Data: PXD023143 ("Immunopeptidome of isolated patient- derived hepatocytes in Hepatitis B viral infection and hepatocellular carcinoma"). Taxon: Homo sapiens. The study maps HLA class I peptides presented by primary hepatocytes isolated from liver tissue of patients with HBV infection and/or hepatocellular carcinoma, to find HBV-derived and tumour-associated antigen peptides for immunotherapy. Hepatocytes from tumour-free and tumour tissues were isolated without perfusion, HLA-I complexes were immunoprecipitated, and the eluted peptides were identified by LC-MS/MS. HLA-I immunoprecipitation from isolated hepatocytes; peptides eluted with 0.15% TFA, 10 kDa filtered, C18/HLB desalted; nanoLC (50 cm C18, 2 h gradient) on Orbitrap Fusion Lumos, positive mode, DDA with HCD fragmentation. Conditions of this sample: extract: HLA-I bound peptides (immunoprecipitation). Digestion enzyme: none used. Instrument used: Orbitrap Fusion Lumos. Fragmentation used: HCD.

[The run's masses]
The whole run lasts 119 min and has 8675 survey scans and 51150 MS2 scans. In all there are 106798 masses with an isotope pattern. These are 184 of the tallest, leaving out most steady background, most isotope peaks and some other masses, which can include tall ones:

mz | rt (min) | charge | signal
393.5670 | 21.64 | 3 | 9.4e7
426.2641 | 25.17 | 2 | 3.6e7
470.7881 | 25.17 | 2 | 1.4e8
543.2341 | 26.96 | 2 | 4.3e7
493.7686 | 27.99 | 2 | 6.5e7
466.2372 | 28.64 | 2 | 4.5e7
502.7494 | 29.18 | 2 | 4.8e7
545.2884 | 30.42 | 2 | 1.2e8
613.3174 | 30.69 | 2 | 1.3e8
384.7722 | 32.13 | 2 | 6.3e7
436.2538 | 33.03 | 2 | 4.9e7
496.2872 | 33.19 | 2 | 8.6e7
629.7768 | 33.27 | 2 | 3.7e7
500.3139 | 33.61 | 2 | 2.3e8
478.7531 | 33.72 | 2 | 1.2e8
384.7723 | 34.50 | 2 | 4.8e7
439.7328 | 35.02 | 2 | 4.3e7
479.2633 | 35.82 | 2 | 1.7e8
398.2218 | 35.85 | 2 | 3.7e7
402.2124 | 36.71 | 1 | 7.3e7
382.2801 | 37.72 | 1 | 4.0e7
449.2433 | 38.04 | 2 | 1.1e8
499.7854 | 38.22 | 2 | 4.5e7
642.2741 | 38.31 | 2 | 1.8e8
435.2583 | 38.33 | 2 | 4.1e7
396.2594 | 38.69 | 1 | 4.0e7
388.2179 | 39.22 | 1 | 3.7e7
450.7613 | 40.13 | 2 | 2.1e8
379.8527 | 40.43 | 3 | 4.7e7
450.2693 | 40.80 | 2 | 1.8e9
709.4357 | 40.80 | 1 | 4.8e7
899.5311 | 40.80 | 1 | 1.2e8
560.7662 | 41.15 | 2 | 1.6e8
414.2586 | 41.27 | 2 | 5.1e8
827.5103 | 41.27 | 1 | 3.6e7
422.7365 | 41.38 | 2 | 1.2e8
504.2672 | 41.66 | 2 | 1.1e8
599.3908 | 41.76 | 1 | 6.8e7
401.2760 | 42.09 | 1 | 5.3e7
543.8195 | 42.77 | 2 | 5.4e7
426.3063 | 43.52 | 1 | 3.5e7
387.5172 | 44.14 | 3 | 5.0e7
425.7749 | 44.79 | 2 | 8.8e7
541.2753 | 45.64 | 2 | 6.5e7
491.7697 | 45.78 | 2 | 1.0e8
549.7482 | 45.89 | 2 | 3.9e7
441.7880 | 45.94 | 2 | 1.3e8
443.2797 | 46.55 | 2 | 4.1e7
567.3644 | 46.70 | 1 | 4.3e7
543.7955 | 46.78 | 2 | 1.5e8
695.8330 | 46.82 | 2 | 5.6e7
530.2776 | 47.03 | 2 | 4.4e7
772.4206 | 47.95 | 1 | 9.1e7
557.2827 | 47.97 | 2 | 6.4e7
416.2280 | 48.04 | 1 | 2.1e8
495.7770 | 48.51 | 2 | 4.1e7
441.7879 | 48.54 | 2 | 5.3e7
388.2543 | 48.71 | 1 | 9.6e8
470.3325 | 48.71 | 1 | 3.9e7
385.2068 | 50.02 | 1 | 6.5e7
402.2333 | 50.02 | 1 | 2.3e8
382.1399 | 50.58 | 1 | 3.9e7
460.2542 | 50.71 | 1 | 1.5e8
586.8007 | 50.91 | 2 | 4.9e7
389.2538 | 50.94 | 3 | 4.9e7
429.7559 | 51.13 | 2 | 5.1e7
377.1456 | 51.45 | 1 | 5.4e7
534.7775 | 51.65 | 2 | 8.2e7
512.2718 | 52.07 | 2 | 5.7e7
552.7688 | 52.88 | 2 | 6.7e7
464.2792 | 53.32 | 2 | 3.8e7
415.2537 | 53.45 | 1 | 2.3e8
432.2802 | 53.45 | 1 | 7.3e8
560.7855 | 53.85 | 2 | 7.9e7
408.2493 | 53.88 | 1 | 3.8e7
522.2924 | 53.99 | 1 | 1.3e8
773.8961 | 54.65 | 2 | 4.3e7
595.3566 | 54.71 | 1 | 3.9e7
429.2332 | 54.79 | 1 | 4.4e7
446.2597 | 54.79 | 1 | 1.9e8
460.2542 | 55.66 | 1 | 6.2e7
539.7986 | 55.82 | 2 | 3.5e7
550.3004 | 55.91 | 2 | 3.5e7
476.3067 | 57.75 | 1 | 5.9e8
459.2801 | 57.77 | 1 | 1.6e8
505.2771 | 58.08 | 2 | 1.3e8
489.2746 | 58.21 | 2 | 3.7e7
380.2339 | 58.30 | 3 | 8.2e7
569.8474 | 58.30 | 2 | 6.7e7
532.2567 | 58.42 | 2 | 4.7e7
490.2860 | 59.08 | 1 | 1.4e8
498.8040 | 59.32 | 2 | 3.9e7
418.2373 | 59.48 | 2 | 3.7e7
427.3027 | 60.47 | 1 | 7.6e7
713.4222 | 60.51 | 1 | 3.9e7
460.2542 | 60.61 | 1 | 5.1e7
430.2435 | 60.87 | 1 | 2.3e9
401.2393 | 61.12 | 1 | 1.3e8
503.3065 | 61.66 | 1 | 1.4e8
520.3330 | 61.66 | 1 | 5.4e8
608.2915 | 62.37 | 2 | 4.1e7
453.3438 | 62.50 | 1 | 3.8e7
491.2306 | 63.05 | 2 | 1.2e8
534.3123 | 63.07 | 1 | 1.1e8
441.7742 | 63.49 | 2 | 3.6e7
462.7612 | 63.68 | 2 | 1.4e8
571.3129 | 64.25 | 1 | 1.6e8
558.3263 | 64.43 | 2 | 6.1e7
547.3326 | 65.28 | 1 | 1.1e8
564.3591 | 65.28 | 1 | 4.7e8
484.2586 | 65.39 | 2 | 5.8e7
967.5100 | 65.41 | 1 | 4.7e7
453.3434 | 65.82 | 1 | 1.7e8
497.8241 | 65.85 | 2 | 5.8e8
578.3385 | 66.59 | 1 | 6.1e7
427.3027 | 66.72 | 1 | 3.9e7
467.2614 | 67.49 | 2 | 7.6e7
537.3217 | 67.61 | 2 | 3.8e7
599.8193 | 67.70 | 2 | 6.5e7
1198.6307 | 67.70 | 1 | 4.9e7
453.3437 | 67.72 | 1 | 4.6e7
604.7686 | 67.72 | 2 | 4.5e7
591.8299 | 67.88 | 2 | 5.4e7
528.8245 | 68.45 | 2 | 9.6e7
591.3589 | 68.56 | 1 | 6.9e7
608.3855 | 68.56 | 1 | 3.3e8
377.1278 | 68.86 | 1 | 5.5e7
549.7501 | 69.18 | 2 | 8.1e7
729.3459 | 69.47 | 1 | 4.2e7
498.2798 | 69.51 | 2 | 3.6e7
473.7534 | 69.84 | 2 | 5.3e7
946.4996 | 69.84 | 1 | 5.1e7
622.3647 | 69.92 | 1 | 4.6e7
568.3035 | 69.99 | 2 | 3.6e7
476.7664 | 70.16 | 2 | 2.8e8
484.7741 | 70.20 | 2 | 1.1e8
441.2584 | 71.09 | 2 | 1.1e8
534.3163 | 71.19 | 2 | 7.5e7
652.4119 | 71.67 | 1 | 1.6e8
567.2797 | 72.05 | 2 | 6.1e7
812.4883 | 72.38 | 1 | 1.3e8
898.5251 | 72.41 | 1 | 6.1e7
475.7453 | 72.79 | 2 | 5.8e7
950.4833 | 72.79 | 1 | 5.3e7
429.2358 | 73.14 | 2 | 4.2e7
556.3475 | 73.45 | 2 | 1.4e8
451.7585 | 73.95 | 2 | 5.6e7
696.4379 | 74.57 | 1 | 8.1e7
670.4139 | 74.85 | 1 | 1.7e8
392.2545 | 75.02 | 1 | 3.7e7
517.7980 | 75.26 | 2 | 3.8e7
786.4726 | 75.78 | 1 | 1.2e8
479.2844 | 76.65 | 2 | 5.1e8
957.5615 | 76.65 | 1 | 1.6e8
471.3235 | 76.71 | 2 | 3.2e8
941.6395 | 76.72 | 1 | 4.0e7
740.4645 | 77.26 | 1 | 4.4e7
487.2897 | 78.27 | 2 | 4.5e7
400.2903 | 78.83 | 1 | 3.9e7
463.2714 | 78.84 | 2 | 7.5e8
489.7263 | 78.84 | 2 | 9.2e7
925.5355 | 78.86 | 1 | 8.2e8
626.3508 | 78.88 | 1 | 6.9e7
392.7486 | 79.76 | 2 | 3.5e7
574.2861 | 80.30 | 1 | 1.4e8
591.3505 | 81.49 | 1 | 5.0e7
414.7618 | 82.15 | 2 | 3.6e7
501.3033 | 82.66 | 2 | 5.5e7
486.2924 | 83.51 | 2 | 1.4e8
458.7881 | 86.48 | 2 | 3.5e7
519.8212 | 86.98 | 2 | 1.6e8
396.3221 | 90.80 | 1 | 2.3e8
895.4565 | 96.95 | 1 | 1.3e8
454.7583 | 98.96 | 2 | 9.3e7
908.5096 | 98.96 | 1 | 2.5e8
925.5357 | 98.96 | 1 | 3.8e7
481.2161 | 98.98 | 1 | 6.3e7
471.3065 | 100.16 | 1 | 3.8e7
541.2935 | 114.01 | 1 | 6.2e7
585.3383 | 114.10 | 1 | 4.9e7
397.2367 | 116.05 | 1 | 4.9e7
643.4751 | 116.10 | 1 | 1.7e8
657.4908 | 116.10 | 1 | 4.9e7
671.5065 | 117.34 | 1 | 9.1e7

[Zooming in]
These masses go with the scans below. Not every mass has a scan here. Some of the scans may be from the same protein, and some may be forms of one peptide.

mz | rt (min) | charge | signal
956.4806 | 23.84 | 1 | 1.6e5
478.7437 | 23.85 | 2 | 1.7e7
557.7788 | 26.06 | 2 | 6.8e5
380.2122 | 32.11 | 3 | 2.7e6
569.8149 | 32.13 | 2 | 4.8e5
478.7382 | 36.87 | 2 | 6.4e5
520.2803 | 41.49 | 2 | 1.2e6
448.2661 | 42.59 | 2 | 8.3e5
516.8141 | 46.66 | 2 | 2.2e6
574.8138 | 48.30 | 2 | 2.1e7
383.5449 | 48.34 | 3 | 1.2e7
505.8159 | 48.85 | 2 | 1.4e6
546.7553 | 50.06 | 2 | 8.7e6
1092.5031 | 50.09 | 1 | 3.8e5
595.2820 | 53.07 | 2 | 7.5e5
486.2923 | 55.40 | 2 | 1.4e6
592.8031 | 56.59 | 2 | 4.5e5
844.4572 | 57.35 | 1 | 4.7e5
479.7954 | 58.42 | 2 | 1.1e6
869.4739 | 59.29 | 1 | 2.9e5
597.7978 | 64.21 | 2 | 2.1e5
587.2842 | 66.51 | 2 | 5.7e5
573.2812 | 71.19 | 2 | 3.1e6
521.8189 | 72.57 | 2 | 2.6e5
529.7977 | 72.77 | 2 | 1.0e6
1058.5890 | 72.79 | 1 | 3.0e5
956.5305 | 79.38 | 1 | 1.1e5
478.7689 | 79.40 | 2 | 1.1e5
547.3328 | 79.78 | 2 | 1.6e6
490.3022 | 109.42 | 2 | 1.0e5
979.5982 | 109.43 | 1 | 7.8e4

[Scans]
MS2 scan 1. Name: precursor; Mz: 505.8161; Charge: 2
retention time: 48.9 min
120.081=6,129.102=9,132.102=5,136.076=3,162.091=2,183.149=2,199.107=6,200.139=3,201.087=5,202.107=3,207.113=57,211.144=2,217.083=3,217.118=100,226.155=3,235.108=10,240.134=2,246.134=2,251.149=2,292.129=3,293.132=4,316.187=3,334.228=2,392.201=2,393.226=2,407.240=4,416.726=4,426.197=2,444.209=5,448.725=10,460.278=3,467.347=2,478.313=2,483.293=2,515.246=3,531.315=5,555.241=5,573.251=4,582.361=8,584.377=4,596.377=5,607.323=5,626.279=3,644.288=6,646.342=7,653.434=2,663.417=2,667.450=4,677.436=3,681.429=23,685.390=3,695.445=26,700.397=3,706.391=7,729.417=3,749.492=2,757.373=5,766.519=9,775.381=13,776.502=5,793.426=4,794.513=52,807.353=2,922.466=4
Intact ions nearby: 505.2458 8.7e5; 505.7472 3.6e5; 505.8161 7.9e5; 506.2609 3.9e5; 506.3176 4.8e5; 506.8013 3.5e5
Peak assignments: 217.118: y2 +PT, 316.187: y3 +V, 211.144: b2 +IP, 596.377: b6, 695.445: b7 +V, 794.513: b8 +V, 199.107: y2-H2O, 677.436: b7-H2O, 776.502: b8-H2O, 183.149: a2, 667.450: a7, 766.519: a8, 226.155: internal-PK, 483.293: internal-PKGTV, 582.361: internal-PKGTVV
Possible identities:
1. IPKGTVVVPT, probability 0.90
From: Cytochrome P450 2E1 (CYP2E1, P05181)
Likely co-fragmented peptide: SFEDAKEAL, charge 2, m/z 505.25; its peaks: 132.102: y1, 235.108: b2, 460.278: y4, 531.315: y5, 646.342: y6, 775.381: y7, 807.353: b7

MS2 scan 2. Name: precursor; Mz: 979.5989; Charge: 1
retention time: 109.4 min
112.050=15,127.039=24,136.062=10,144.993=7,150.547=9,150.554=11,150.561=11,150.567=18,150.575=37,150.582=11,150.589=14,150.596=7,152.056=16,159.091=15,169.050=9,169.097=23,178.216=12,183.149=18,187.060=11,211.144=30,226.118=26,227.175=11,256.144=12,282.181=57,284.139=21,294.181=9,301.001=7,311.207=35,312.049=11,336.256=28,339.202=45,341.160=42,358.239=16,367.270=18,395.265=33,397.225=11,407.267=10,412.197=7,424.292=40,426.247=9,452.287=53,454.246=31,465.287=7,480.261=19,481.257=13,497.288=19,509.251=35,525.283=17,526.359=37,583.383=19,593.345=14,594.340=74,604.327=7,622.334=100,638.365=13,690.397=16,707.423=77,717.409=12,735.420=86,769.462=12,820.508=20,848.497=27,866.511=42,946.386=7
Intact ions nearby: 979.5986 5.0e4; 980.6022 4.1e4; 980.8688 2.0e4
Peak assignments: 526.359: y5, 583.383: y6 +G, 769.462: y7 +W, 866.511: y8 +P, 211.144: b2 +LP, 397.225: b3 +W, 454.246: b4 +G, 622.334: b6 +PA, 735.420: b7 +L, 848.497: b8 +L, 227.175: y2-H2O, 604.327: b6-H2O, 717.409: b7-H2O, 183.149: a2, 426.247: a4, 594.340: a6, 707.423: a7, 820.508: a8, 226.118: internal-GPA, 282.181: internal-PAL, 339.202: internal-GPAL, 341.160: internal-PWG, 395.265: internal-PALL, 412.197: internal-WGPA, 509.251: internal-PWGPA, 159.091: immonium W
Possible identities:
1. LPWGPALLI, probability 0.99
From: Sterile alpha motif domain-containing protein 9-like (SAMD9L, Q8IVG5)

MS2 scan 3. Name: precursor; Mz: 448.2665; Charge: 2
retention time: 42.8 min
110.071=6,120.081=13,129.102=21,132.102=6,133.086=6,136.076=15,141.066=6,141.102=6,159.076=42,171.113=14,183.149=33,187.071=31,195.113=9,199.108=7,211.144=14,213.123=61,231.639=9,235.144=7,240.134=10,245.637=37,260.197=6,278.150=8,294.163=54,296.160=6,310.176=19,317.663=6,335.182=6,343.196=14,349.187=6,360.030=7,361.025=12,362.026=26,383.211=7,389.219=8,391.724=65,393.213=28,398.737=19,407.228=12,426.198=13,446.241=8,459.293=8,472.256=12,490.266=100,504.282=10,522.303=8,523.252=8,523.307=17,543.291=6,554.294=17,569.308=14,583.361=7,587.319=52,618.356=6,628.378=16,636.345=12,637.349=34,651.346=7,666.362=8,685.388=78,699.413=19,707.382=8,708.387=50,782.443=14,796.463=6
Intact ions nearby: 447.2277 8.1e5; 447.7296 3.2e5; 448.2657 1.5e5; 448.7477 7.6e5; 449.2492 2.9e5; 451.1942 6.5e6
Peak assignments: 132.102: y1 +I, 260.197: y2 +K, 459.293: y4 +AQ, 685.388: y6 +PE, 343.196: y6²⁺, 782.443: y7 +P, 391.724: y7²⁺, 211.144: b2 +LP, 383.211: y7-NH3²⁺, 490.266: b5-H2O, 183.149: a2, 426.198: internal-PEAQ, 523.252: internal-PPEAQ, 554.294: internal-PEAQK, 651.346: internal-PPEAQK
Possible identities:
1. LPPEAQKI, probability 0.99
From: Retinol-binding protein 4 (RBP4, P02753)

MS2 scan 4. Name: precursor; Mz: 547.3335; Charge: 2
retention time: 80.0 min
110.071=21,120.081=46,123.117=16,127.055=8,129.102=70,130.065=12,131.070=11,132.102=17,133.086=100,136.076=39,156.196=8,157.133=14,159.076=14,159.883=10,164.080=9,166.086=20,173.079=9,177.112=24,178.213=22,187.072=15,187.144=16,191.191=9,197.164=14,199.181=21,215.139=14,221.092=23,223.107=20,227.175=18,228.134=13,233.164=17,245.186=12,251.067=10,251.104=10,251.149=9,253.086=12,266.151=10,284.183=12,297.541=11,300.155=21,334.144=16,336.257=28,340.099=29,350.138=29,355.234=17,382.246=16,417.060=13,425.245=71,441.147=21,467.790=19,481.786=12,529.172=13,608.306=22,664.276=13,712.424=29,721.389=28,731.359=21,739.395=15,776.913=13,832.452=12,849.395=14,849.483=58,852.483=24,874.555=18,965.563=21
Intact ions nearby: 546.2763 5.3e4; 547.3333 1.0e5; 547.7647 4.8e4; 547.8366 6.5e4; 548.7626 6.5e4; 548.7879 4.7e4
Peak assignments: 132.102: y1 +L, 245.186: y2 +L, 382.246: y3 +H, 739.395: y6 +DLE, 852.483: y7 +I, 965.563: y8 +L, 712.424: b6, 849.483: b7 +H, 425.245: b7²⁺, 481.786: b8²⁺ +L, 227.175: y2-H2O, 721.389: y6-H2O, 832.452: b7-NH3, 110.071: immonium H
Possible identities:
1. KLIDLEHLL, probability 0.95
From: E3 ubiquitin-protein ligase RNF168 (RNF168, Q8IYW5)

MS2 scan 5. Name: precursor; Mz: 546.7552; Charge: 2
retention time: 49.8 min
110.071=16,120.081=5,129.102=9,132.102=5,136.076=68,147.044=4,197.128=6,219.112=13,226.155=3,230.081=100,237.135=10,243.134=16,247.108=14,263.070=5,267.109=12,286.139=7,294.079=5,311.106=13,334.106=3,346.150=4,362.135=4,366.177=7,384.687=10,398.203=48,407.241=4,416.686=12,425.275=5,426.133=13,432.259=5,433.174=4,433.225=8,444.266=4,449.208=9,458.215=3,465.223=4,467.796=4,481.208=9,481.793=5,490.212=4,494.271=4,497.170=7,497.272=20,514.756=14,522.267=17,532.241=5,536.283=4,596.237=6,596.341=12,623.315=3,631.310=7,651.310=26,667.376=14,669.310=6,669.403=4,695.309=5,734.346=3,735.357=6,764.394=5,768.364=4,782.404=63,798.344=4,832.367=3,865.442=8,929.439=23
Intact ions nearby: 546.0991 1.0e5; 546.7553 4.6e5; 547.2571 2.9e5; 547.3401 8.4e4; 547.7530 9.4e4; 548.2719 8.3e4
Peak assignments: 132.102: y1 +I, 398.203: y3 +HE, 497.272: y4 +V, 596.341: y5 +V, 667.376: y6 +A, 782.404: y7 +D, 929.439: y8 +M(+15.99), 465.223: y8²⁺, 311.106: b2 +YM(+15.99), 426.133: b3 +D, 497.170: b4 +A, 596.237: b5 +V, 695.309: b6 +V, 832.367: b7 +H, 416.686: b7²⁺, 481.208: b8²⁺ +E, 243.134: y2-H2O, 764.394: y7-H2O, 865.442: y8-CH4SO, 433.225: y8-CH4SO²⁺, 247.108: b2-CH4SO, 362.135: b3-CH4SO, 433.174: b4-CH4SO, 532.241: b5-CH4SO, 631.310: b6-CH4SO, 768.364: b7-CH4SO, 514.756: p-CH4SO²⁺, 237.135: internal-VH, 263.070: internal-M(+15.99)D, 267.109: internal-HE, 286.139: internal-DAV, 334.106: internal-M(+15.99)DA, 366.177: internal-VHE, 407.241: internal-AVVH, 110.071: immonium H, 136.076: immonium Y
Possible identities:
1. YM(+15.99)DAVVHEI, probability 0.99
From: Cytochrome P450 2E1 (CYP2E1, P05181)

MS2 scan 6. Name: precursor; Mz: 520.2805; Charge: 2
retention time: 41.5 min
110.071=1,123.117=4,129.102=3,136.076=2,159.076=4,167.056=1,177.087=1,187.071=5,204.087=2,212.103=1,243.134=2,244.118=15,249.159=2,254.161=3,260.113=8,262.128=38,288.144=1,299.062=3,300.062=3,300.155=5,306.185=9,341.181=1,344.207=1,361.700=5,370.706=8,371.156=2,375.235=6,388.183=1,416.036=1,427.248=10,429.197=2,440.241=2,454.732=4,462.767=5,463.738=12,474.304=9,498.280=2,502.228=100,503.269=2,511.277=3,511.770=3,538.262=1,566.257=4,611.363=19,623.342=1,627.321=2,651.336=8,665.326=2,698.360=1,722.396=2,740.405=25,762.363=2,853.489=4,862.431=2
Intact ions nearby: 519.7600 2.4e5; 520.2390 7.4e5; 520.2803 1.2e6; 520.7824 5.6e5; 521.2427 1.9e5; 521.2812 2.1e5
Peak assignments: 375.235: y3 +SRI, 474.304: y4 +V, 611.363: y5 +H, 306.185: y5²⁺, 740.405: y6 +E, 370.706: y6²⁺, 853.489: y7 +I, 427.248: y7²⁺, 462.767: y8²⁺ +A, 187.071: b2 +DA, 300.155: b3 +I, 429.197: b4 +E, 566.257: b5 +H, 665.326: b6 +V, 454.732: b8²⁺ +SR, 722.396: y6-H2O, 361.700: y6-H2O²⁺, 159.076: a2, 538.262: a5, 511.277: p-H2O²⁺, 511.770: p-NH3²⁺, 110.071: immonium H
Possible identities:
1. DAIEHVSRI, probability 0.99
From: Dynein axonemal heavy chain 6 (DNAH6, Q9C0G6)

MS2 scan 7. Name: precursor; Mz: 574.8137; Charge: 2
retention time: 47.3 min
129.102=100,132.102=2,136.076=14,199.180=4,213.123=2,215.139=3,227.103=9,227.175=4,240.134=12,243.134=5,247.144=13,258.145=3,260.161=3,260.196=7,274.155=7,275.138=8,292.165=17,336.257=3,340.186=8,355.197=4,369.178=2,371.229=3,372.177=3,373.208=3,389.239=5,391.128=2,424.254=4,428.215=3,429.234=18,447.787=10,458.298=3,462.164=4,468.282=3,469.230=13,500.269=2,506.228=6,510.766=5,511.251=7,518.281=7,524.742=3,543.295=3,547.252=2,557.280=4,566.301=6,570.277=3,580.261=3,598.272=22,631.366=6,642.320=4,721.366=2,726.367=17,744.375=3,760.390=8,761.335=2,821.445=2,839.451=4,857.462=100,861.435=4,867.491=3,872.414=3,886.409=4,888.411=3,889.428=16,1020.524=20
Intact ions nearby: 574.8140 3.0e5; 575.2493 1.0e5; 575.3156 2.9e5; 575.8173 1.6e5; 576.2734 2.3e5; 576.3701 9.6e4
Peak assignments: 132.102: y1 +L, 260.196: y2 +K, 389.239: y3 +E, 518.281: y4 +E, 631.366: y5 +I, 857.462: y7 +PE, 429.234: y7²⁺, 1020.524: y8 +Y, 510.766: y8²⁺, 292.165: b2 +KY, 760.390: b6, 889.428: b7 +E, 371.229: y3-H2O, 500.269: y4-H2O, 839.451: y7-H2O, 274.155: b2-H2O, 275.138: b2-NH3, 861.435: a7, 566.301: p-NH3²⁺, 215.139: internal-EI-CO, 227.103: internal-PE, 240.134: internal-EK-H2O, 243.134: internal-EI, 258.145: internal-EK, 340.186: internal-PEI, 372.177: internal-EIE, 469.230: internal-PEIE, 598.272: internal-PEIEE, 726.367: internal-PEIEEK, 136.076: immonium Y
Possible identities:
1. KYPEIEEKL, probability 0.99
From: Cytochrome P450 2E1 (CYP2E1, P05181)

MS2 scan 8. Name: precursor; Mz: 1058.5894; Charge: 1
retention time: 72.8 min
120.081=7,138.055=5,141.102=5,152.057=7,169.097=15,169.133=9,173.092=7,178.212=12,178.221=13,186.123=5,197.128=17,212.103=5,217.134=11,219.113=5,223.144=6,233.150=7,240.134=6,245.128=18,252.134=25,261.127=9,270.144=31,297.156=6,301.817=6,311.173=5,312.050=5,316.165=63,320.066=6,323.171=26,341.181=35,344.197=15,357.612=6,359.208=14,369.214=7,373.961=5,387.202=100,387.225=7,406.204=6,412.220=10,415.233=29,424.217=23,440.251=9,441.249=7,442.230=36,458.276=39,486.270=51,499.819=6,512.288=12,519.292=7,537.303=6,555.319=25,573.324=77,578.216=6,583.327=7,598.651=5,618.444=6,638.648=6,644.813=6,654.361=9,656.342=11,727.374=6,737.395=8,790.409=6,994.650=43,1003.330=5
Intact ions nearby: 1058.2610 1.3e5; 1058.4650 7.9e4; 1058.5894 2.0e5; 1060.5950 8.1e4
Peak assignments: 233.150: y2 +TI, 573.324: y6, 197.128: b2 +VP, 344.197: b3 +F, 415.233: b4 +A, 486.270: b5 +A, 583.327: b6 +P, 654.361: b7 +A, 387.225: y4-H2O, 555.319: y6-H2O, 737.395: b8-H2O, 169.133: a2, 458.276: a5, 240.134: internal-AAP, 252.134: internal-PAT-H2O, 270.144: internal-PAT, 311.173: internal-AAPA, 316.165: internal-PFA, 341.181: internal-APAT, 387.202: internal-PFAA, 442.230: internal-PATAT, 120.081: immonium F
Possible identities:
1. VPFAAPATATI, probability 0.99
From: RNA-binding protein 47 (RBM47, A0AV96)

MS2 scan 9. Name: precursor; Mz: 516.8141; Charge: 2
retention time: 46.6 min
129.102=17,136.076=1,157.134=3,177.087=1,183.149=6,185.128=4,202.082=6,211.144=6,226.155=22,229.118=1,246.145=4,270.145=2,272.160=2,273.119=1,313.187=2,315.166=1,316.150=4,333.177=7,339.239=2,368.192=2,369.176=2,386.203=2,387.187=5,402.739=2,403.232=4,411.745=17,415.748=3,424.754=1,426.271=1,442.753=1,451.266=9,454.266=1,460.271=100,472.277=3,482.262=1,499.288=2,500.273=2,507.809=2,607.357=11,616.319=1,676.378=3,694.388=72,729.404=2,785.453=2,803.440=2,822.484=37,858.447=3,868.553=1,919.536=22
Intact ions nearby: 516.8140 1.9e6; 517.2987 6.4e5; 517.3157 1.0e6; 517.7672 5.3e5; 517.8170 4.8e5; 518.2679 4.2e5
Peak assignments: 607.357: y5, 694.388: y6 +S, 822.484: y7 +K, 411.745: y7²⁺, 919.536: y8 +P, 460.271: y8²⁺, 211.144: b2 +IP, 339.239: b3 +K, 426.271: b4 +S, 415.748: b7²⁺ +FTR, 185.128: y2-H2O, 676.378: y6-H2O, 402.739: y7-H2O²⁺, 403.232: y7-NH3²⁺, 451.266: y8-H2O²⁺, 183.149: a2, 507.809: p-H2O²⁺, 226.155: internal-PK, 313.187: internal-PKS
Possible identities:
1. IPKSFTRLA, probability 0.99
From: Cytochrome P450 2E1 (CYP2E1, P05181)

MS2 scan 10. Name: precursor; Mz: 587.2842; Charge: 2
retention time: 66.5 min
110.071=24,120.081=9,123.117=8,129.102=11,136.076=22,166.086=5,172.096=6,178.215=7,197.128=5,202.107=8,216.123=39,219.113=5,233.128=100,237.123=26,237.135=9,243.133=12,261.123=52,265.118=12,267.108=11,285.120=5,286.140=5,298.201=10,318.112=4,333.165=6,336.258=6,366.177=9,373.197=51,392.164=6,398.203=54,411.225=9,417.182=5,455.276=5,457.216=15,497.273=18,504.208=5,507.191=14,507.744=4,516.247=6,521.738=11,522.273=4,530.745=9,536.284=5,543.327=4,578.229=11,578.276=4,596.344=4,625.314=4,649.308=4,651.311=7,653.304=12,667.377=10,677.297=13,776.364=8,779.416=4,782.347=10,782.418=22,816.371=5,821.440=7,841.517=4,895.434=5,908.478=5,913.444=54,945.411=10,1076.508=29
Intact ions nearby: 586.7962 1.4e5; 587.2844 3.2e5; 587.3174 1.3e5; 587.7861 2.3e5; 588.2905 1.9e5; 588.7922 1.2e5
Relative to scan 5, this peptide measures about 81.06 Da heavier. The peaks in common include scan 5's y3, y4, y5 and y6. Moved by the same mass: that scan's b2 to 392.164 (b3 here), b3 to 507.191 (b4 here), b4 to 578.229 (b5 here), b5 to 677.297 (b6 here), b6 to 776.364 (b7 here).
Peak assignments: 398.203: y3 +HEI, 497.273: y4 +V, 596.344: y5 +V, 667.377: y6 +A, 913.444: y8 +MD, 1076.508: y9 +Y, 261.123: b2 +PY, 392.164: b3 +M, 507.191: b4 +D, 578.229: b5 +A, 677.297: b6 +V, 776.364: b7 +V, 457.216: b8²⁺ +H, 521.738: b9²⁺ +E, 243.133: y2-H2O, 895.434: y8-H2O, 233.128: a2, 578.276: p-H2O²⁺, 237.135: internal-VH, 267.108: internal-HE, 286.140: internal-DAV, 318.112: internal-MDA, 366.177: internal-VHE, 417.182: internal-MDAV, 110.071: immonium H, 136.076: immonium Y
Possible identities:
1. PYMDAVVHEI, probability 0.99
From: Cytochrome P450 2E1 (CYP2E1, P05181)

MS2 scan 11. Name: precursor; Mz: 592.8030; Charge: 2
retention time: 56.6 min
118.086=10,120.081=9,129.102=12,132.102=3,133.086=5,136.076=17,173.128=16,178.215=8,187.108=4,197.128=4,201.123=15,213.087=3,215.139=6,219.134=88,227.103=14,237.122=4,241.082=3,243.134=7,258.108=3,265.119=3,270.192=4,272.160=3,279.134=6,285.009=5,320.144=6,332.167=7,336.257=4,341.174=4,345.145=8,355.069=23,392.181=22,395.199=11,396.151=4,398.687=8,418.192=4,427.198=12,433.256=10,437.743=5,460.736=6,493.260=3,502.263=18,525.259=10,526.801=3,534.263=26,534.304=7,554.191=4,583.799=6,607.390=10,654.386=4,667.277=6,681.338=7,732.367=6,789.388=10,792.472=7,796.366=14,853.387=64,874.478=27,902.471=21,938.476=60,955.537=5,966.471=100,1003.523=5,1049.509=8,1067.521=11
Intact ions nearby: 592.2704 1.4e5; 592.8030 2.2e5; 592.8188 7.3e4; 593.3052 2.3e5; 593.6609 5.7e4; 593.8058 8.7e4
Peak assignments: 118.086: y1 +V, 219.134: y2 +T, 270.192: b2 +RL, 433.256: b3 +Y, 534.304: b4 +T, 681.338: b5 +M(+15.99), 341.174: b5²⁺, 796.366: b6 +D, 398.687: b6²⁺, 853.387: b7 +G, 427.198: b7²⁺, 966.471: b8 +I, 1067.521: b9 +T, 534.263: b9²⁺, 201.123: y2-H2O, 332.167: b5-H2O²⁺, 732.367: b6-CH4SO, 789.388: b7-CH4SO, 418.192: b7-H2O²⁺, 902.471: b8-CH4SO, 1003.523: b9-CH4SO, 1049.509: b9-H2O, 525.259: b9-H2O²⁺, 938.476: a8, 583.799: p-H2O²⁺, 197.128: internal-IT-H2O, 215.139: internal-IT, 237.122: internal-YT-CO, 265.119: internal-YT, 272.160: internal-GIT, 136.076: immonium Y
Possible identities:
1. RLYTM(+15.99)DGITV, probability 0.99
From: Cytochrome P450 2E1 (CYP2E1, P05181)

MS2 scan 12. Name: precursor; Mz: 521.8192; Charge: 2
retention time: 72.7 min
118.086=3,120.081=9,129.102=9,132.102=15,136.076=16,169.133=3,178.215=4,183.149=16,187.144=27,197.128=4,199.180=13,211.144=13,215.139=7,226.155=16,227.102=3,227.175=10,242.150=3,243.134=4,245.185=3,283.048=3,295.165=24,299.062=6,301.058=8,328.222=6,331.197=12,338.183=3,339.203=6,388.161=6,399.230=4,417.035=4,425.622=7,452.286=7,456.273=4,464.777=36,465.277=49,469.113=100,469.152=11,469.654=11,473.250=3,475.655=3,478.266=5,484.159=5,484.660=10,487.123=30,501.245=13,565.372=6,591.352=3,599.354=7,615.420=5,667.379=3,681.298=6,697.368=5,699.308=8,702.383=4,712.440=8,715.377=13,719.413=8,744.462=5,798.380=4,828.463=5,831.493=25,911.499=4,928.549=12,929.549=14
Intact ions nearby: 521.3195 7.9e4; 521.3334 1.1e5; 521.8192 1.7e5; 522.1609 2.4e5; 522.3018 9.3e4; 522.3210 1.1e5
Peak assignments: 331.197: y3 +PKS, 478.266: y4 +F, 591.352: y5 +L, 719.413: y6 +Q, 929.549: y8 +PI, 465.277: y8²⁺, 211.144: b2 +LP, 452.286: b4 +IQ, 565.372: b5 +L, 712.440: b6 +F, 702.383: y6-NH3, 456.273: y8-H2O²⁺, 183.149: a2, 339.203: internal-PIQ, 599.354: internal-PIQLF, 120.081: immonium F
Possible identities:
1. LPIQLFPKS, probability 0.95
From: Sulfotransferase 2A1 (SULT2A1, Q06520)
Likely co-fragmented peptide: TLYSHLPVI, charge 2, m/z 521.80; its peaks: 132.102: y1, 215.139: b2, 328.222: y3, 715.377: b6, 828.463: y7, 911.499: b8

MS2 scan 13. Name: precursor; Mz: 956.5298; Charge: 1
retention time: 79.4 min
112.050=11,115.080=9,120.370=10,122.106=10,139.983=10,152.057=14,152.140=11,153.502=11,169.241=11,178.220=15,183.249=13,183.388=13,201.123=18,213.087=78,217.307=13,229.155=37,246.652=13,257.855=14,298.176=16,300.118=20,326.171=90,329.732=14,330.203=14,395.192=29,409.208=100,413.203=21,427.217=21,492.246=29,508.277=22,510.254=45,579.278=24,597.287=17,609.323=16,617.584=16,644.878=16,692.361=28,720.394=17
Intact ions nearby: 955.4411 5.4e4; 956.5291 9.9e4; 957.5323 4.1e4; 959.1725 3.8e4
Peak assignments: 229.155: y2 +PL, 330.203: y3 +T, 201.123: b2 +SL, 298.176: b3 +P, 413.203: b4 +D, 395.192: b4-H2O, 508.277: b5-H2O, 609.323: b6-H2O
Possible identities:
1. SLPDLTTPL, probability 0.99
From: Inactive histone-lysine N-methyltransferase 2E (KMT2E, Q8IZD2)

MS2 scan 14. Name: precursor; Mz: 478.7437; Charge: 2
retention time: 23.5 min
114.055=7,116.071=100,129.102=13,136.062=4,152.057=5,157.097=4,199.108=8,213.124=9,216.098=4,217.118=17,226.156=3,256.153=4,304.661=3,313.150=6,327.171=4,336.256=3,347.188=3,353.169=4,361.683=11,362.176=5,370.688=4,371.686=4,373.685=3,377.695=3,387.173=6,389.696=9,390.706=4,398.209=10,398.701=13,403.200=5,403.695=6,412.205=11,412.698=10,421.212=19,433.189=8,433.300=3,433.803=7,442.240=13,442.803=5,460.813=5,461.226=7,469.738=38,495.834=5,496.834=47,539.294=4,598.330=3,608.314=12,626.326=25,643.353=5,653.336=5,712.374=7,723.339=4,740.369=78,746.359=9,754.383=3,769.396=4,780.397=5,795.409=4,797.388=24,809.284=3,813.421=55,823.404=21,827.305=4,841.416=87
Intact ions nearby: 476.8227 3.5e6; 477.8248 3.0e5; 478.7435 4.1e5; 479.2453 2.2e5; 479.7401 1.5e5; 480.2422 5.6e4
Peak assignments: 116.071: y1 +P, 217.118: y2 +T, 442.240: b4, 539.294: b5 +P, 626.326: b6 +S, 740.369: b7 +N, 370.688: b7²⁺, 841.416: b8 +T, 421.212: b8²⁺, 199.108: y2-H2O, 313.150: y3-H2O, 754.383: y7-H2O, 377.695: y7-H2O²⁺, 608.314: b6-H2O, 304.661: b6-H2O²⁺, 723.339: b7-NH3, 361.683: b7-H2O²⁺, 362.176: b7-NH3²⁺, 823.404: b8-H2O, 412.205: b8-H2O²⁺, 412.698: b8-NH3²⁺, 157.097: a2, 598.330: a6, 712.374: a7, 813.421: a8, 469.738: p-H2O²⁺, 216.098: internal-NT, 653.336: internal-PRTPSN
Possible identities:
1. SPRTPSNTP, probability 0.99
From: Deoxynucleoside triphosphate triphosphohydrolase SAMHD1 (SAMHD1, Q9Y3Z3)

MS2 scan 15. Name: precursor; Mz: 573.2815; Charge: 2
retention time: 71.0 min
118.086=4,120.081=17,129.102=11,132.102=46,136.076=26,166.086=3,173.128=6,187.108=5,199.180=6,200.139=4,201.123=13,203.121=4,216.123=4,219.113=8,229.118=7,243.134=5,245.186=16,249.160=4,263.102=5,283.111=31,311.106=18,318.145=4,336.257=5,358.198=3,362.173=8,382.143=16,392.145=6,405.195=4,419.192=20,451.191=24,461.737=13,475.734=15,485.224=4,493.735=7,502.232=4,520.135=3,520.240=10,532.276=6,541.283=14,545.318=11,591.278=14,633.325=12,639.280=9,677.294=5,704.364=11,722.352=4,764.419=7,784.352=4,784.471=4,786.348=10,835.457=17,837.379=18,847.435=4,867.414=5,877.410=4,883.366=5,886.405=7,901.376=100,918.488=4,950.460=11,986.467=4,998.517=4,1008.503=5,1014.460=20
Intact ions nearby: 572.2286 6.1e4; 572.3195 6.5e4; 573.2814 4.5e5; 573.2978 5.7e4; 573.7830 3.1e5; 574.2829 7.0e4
Peak assignments: 132.102: y1 +L, 245.186: y2 +L, 764.419: y6, 835.457: y7 +A, 998.517: y8 +Y, 311.106: b2 +M(+15.99)Y, 382.143: b3 +A, 639.280: b5 +KE, 786.348: b6 +F, 901.376: b7 +D, 451.191: b7²⁺, 1014.460: b8 +L, 318.145: b3-CH4SO, 722.352: b6-CH4SO, 837.379: b7-CH4SO, 883.366: b7-H2O, 950.460: b8-CH4SO, 283.111: a2, 986.467: a8, 541.283: p-CH4SO²⁺, 200.139: internal-AK, 201.123: internal-DL-CO, 229.118: internal-DL, 263.102: internal-FD, 392.145: internal-EFD, 520.240: internal-KEFD, 120.081: immonium F, 136.076: immonium Y
Possible identities:
1. M(+15.99)YAKEFDLL, probability 0.99
From: Flavin-containing monooxygenase 5 (FMO5, P49326)

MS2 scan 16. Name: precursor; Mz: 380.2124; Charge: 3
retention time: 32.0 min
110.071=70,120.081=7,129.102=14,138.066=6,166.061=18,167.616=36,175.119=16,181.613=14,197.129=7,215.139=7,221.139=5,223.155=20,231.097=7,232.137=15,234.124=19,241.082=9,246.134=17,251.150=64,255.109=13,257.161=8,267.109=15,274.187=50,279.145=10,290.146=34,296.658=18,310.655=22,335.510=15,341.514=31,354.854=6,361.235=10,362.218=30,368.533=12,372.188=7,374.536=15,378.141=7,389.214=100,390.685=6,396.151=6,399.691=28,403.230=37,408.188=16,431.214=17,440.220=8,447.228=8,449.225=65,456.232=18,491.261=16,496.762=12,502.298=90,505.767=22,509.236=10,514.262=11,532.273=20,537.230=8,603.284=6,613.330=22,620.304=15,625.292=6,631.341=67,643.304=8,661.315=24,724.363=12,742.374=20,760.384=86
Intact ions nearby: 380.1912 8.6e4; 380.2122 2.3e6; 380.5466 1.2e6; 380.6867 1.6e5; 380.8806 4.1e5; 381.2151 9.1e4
Peak assignments: 274.187: y2 +RV, 389.214: y3 +D, 502.298: y4 +I, 631.341: y5 +E, 760.384: y6 +E, 449.225: y7²⁺ +H, 505.767: y8²⁺ +L, 257.161: y2-NH3, 372.188: y3-NH3, 613.330: y5-H2O, 742.374: y6-H2O, 440.220: y7-H2O²⁺, 496.762: y8-H2O²⁺, 361.235: b3-H2O, 362.218: b3-NH3, 181.613: b3-NH3²⁺, 491.261: b4-NH3, 246.134: b4-NH3²⁺, 620.304: b5-NH3, 310.655: b5-NH3²⁺, 374.536: p-NH3³⁺, 223.155: internal-LH-CO, 251.150: internal-LH, 267.109: internal-HE, 378.141: internal-HEE-H2O, 396.151: internal-HEE, 509.236: internal-LHEE, 514.262: internal-EIDR, 110.071: immonium H
Possible identities:
1. KLHEEIDRV, probability 0.99
From: Cytochrome P450 2E1 (CYP2E1, P05181)

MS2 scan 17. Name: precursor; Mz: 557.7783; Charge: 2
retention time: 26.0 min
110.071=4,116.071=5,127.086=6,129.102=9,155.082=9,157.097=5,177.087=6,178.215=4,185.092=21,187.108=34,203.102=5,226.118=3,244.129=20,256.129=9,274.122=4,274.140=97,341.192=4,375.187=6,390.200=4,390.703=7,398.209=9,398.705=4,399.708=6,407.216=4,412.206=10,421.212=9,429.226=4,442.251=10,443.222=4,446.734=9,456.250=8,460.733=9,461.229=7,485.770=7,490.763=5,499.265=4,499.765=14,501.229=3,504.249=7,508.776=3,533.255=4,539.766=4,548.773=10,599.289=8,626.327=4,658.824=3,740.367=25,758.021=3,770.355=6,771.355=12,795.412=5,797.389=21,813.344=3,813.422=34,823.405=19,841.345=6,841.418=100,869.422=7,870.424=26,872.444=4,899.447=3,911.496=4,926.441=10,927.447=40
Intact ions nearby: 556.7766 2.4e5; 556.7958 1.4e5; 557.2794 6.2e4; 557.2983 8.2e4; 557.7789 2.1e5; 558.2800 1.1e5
Against scan 14, this peptide measures about 158.07 Da heavier. The peaks in common include that scan's b6, b7, b8 and b8²⁺. Moved by the same mass: that scan's y1 to 274.140 (y3 here), y2 to 375.187 (y4 here).
Peak assignments: 177.087: y2 +SA, 274.140: y3 +P, 375.187: y4 +T, 185.092: b2 +SP, 341.192: b3 +R, 626.327: b6 +TPS, 740.367: b7 +N, 841.418: b8 +T, 421.212: b8²⁺, 256.129: y3-H2O, 823.405: b8-H2O, 412.206: b8-H2O²⁺, 460.733: b9-H2O²⁺, 461.229: b9-NH3²⁺, 504.249: b10-H2O²⁺, 157.097: a2, 813.422: a8, 548.773: p-H2O²⁺
Possible identities:
1. SPRTPSNTPSA, probability 0.99
From: Deoxynucleoside triphosphate triphosphohydrolase SAMHD1 (SAMHD1, Q9Y3Z3)

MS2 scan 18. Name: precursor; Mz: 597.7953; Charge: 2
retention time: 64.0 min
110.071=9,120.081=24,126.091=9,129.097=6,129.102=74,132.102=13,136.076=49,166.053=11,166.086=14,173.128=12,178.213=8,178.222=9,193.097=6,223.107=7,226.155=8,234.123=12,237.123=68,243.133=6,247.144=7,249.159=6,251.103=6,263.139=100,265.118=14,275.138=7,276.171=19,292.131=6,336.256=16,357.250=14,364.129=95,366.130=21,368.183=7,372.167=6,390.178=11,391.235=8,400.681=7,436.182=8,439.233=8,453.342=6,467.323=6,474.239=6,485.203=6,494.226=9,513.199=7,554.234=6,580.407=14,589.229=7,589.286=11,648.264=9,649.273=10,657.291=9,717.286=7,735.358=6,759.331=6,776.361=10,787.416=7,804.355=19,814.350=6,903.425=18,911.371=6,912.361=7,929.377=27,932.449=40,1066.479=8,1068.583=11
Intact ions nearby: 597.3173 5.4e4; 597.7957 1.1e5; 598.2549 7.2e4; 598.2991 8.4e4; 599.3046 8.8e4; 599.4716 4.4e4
Peak assignments: 166.086: y1 +F, 263.139: y2 +P, 391.235: y3 +K, 903.425: y7, 1066.479: y8 +Y, 494.226: b4, 657.291: b5 +Y, 804.355: b6 +F, 932.449: b7 +K, 275.138: b2-NH3, 776.361: a6, 589.286: p-NH3²⁺, 366.130: internal-YSD, 439.233: internal-YFK, 513.199: internal-SDYF, 120.081: immonium F, 136.076: immonium Y
Possible identities:
1. KYSDYFKPF, probability 0.99
From: Cytochrome P450 2E1 (CYP2E1, P05181)

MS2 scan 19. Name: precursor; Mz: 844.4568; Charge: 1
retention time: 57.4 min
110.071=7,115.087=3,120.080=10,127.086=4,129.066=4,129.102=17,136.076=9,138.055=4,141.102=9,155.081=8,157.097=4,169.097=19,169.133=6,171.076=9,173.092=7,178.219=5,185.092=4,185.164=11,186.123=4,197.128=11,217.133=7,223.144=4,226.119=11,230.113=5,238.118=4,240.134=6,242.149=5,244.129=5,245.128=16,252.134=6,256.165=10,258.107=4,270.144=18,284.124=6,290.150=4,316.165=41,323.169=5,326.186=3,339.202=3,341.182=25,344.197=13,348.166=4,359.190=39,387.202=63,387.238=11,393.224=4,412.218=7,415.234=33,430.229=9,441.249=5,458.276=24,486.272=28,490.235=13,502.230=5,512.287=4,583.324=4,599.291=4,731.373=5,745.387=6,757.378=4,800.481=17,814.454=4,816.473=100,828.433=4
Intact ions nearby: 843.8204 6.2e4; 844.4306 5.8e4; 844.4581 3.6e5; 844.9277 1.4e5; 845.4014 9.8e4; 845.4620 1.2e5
Relative to scan 8, the neutral mass is about 214.13 Da lighter. The peaks in common include that scan's b2, b3, b4, b5 and b6. Moved by the same mass: scan 8's y6 to 359.190 (y4 here).
Peak assignments: 359.190: y4, 430.229: y5 +A, 745.387: y8 +PFA, 197.128: b2 +VP, 344.197: b3 +F, 415.234: b4 +A, 486.272: b5 +A, 583.324: b6 +P, 173.092: y2-H2O, 244.129: y3-H2O, 341.182: y4-H2O, 412.218: y5-H2O, 169.133: a2, 387.238: a4, 458.276: a5, 240.134: internal-AAP, 252.134: internal-PAT-H2O, 270.144: internal-PAT, 290.150: internal-FAA, 316.165: internal-PFA, 387.202: internal-PFAA, 120.080: immonium F
Possible identities:
1. VPFAAPATA, probability 0.99
From: RNA-binding protein 47 (RBM47, A0AV96)

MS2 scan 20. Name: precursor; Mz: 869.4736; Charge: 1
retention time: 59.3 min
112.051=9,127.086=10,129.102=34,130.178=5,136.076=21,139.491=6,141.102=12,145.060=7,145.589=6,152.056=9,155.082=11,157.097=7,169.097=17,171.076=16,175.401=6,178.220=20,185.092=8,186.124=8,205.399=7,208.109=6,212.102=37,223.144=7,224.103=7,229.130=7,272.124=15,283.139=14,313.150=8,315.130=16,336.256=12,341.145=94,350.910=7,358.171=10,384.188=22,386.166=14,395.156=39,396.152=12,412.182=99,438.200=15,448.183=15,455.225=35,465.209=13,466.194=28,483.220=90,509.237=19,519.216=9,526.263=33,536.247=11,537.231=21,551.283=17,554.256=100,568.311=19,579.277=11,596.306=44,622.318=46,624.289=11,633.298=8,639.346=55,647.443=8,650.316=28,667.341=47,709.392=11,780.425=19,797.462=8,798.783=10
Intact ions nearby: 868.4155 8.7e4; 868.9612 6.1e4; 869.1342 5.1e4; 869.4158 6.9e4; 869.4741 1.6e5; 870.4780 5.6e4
Peak assignments: 169.097: b2 +AP, 283.139: b3 +N, 412.182: b4 +E, 483.220: b5 +A, 554.256: b6 +A, 667.341: b7 +L, 780.425: b8 +L, 395.156: b4-NH3, 465.209: b5-H2O, 466.194: b5-NH3, 536.247: b6-H2O, 537.231: b6-NH3, 650.316: b7-NH3, 141.102: a2, 384.188: a4, 455.225: a5, 526.263: a6, 639.346: a7, 272.124: internal-EAA, 315.130: internal-NEA, 341.145: internal-PNE, 386.166: internal-NEAA, 596.306: internal-PNEAAL
Possible identities:
1. APNEAALLA, probability 0.99
From: RNA-binding protein 47 (RBM47, A0AV96)

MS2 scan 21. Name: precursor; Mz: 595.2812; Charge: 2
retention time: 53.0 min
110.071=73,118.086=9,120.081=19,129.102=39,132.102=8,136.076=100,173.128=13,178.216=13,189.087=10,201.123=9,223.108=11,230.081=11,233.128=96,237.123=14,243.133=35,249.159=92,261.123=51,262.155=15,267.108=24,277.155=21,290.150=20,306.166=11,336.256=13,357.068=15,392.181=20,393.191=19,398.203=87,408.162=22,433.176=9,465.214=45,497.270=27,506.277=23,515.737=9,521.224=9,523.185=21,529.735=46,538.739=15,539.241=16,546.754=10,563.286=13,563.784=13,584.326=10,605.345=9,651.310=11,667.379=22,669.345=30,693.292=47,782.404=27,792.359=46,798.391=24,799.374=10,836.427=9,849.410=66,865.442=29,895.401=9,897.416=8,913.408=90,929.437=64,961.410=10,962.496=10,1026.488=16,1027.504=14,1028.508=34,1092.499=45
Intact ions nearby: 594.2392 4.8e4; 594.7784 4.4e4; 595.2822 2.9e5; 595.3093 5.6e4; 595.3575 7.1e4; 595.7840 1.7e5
Relative to scan 10, this peptide measures about 15.99 Da heavier. Recurring here: scan 10's b2, y3, y4 and y6. Shifted by that mass, divided by the ion's charge: that scan's b3 to 408.162, b4 to 523.185, b6 to 693.292, b7 to 792.359, b8²⁺ to 465.214.
Peak assignments: 132.102: y1 +I, 398.203: y3 +HE, 497.270: y4 +V, 667.379: y6 +AV, 782.404: y7 +D, 929.437: y8 +M(+15.99), 1092.499: y9 +Y, 546.754: y9²⁺, 261.123: b2 +PY, 408.162: b3 +M(+15.99), 523.185: b4 +D, 693.292: b6 +AV, 792.359: b7 +V, 465.214: b8²⁺ +H, 529.735: b9²⁺ +E, 243.133: y2-H2O, 865.442: y8-CH4SO, 1028.508: y9-CH4SO, 233.128: a2, 563.286: p-CH4SO²⁺, 267.108: internal-HE, 433.176: internal-M(+15.99)DAV, 110.071: immonium H, 136.076: immonium Y, 563.784: p-CH4SO²⁺ isotope
Possible identities:
1. PYM(+15.99)DAVVHEI, probability 0.99
From: Cytochrome P450 2E1 (CYP2E1, P05181)

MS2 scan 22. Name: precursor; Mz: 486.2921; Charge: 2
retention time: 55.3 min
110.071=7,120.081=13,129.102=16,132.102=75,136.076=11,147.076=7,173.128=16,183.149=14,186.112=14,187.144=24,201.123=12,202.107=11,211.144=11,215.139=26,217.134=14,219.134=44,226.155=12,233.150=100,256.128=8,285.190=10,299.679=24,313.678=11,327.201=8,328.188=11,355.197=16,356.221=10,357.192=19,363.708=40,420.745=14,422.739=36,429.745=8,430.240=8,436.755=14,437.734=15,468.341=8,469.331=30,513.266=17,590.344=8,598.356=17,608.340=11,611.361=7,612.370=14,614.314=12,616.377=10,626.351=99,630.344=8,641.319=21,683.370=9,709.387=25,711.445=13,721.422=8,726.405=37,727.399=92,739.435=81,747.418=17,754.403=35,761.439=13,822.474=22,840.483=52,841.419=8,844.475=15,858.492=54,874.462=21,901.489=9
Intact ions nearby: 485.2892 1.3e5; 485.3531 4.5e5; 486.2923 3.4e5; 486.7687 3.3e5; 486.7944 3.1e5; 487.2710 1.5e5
Peak assignments: 132.102: y1 +I, 233.150: y2 +T, 761.439: y7, 858.492: y8 +P, 211.144: b2 +IP, 626.351: b6, 313.678: b6²⁺, 739.435: b7 +I, 840.483: b8 +T, 420.745: b8²⁺, 215.139: y2-H2O, 608.340: b6-H2O, 721.422: b7-H2O, 822.474: b8-H2O, 183.149: a2, 598.356: a6, 711.445: a7, 226.155: internal-PK, 513.266: internal-PKGTE
Possible identities:
1. IPKGTEITI, probability 0.99
From: Inactive histone-lysine N-methyltransferase 2E (KMT2E, Q8IZD2)

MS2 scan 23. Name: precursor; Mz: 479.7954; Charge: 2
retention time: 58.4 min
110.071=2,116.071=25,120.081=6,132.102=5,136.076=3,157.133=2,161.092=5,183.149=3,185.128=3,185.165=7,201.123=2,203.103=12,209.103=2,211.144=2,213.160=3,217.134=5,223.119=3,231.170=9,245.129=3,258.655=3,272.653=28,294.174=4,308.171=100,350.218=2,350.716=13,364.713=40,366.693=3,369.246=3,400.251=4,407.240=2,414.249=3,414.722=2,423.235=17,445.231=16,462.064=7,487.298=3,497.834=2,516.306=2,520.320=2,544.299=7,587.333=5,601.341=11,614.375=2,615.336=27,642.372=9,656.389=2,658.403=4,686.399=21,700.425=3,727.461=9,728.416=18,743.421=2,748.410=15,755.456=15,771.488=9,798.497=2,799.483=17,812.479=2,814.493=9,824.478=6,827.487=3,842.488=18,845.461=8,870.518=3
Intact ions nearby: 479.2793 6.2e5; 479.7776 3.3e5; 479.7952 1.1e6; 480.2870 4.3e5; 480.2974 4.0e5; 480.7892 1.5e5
Peak assignments: 132.102: y1 +L, 231.170: y2 +V, 209.103: b2 +HA, 308.171: b3 +V, 445.231: b4 +H, 223.119: b4²⁺, 544.299: b5 +V, 272.653: b5²⁺, 615.336: b6 +A, 728.416: b7 +L, 364.713: b7²⁺, 827.487: b8 +V, 414.249: b8²⁺, 213.160: y2-H2O, 516.306: a5, 700.425: a7, 157.133: internal-AL-CO, 185.128: internal-AL, 407.240: internal-AVHV, 110.071: immonium H
Possible identities:
1. HAVHVALVL, probability 0.99
From: Nuclear pore complex protein Nup93 (NUP93, Q8N1F7)

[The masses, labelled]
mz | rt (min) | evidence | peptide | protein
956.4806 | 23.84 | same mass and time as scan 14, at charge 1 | SPRTPSNTP | SAMHD1
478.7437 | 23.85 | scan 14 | SPRTPSNTP | SAMHD1
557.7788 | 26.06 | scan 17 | SPRTPSNTPSA | SAMHD1
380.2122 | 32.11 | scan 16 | KLHEEIDRV | CYP2E1
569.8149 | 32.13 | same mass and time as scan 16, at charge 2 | KLHEEIDRV | CYP2E1
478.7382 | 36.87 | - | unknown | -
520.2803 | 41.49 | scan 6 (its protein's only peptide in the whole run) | DAIEHVSRI | DNAH6 (rests on one peptide)
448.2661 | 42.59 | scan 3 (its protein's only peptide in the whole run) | LPPEAQKI | RBP4 (rests on one peptide)
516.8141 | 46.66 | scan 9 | IPKSFTRLA | CYP2E1
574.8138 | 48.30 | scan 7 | KYPEIEEKL | CYP2E1
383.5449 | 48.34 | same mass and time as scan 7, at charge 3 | KYPEIEEKL | CYP2E1
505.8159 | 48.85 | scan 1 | IPKGTVVVPT | CYP2E1
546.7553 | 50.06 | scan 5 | YM(+15.99)DAVVHEI | CYP2E1
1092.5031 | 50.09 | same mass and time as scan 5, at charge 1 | YM(+15.99)DAVVHEI | CYP2E1
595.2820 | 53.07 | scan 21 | PYM(+15.99)DAVVHEI | CYP2E1
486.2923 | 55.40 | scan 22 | IPKGTEITI | KMT2E
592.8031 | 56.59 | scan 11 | RLYTM(+15.99)DGITV | CYP2E1
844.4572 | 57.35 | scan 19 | VPFAAPATA | RBM47
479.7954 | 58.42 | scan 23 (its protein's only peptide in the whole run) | HAVHVALVL | NUP93 (rests on one peptide)
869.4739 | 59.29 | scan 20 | APNEAALLA | RBM47
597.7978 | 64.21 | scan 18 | KYSDYFKPF | CYP2E1
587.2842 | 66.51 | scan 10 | PYMDAVVHEI | CYP2E1
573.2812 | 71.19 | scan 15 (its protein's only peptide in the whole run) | M(+15.99)YAKEFDLL | FMO5 (rests on one peptide)
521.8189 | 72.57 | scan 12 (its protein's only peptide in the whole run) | LPIQLFPKS | SULT2A1 (rests on one peptide)
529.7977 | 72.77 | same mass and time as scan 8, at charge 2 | VPFAAPATATI | RBM47
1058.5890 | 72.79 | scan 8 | VPFAAPATATI | RBM47
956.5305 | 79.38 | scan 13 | SLPDLTTPL | KMT2E
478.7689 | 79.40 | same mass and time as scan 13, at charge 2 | SLPDLTTPL | KMT2E
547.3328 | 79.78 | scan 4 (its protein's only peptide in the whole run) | KLIDLEHLL | RNF168 (rests on one peptide)
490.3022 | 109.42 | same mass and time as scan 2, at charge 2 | LPWGPALLI | SAMD9L
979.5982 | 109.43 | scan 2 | LPWGPALLI | SAMD9L

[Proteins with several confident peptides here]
- Scans 1, 5, 7, 9, 10, 11, 16, 18 and 21: 8 peptides of Cytochrome P450 2E1 (CYP2E1, P05181). These scans cover residues 53-61, 282-291, 317-332, 348-357, 383-392 and 422-430 of its 493 residues.
- Scans 8, 19 and 20: 3 peptides of RNA-binding protein 47 (RBM47, A0AV96). These scans cover residues 29-37 and 542-552 of its 593 residues.
- Scans 13 and 22: 2 peptides of Inactive histone-lysine N-methyltransferase 2E (KMT2E, Q8IZD2). These scans cover residues 436-444 and 863-871 of its 1858 residues.
- Scans 14 and 17: 2 peptides of Deoxynucleoside triphosphate triphosphohydrolase SAMHD1 (SAMHD1, Q9Y3Z3). These scans cover residues 18-28 of its 626 residues.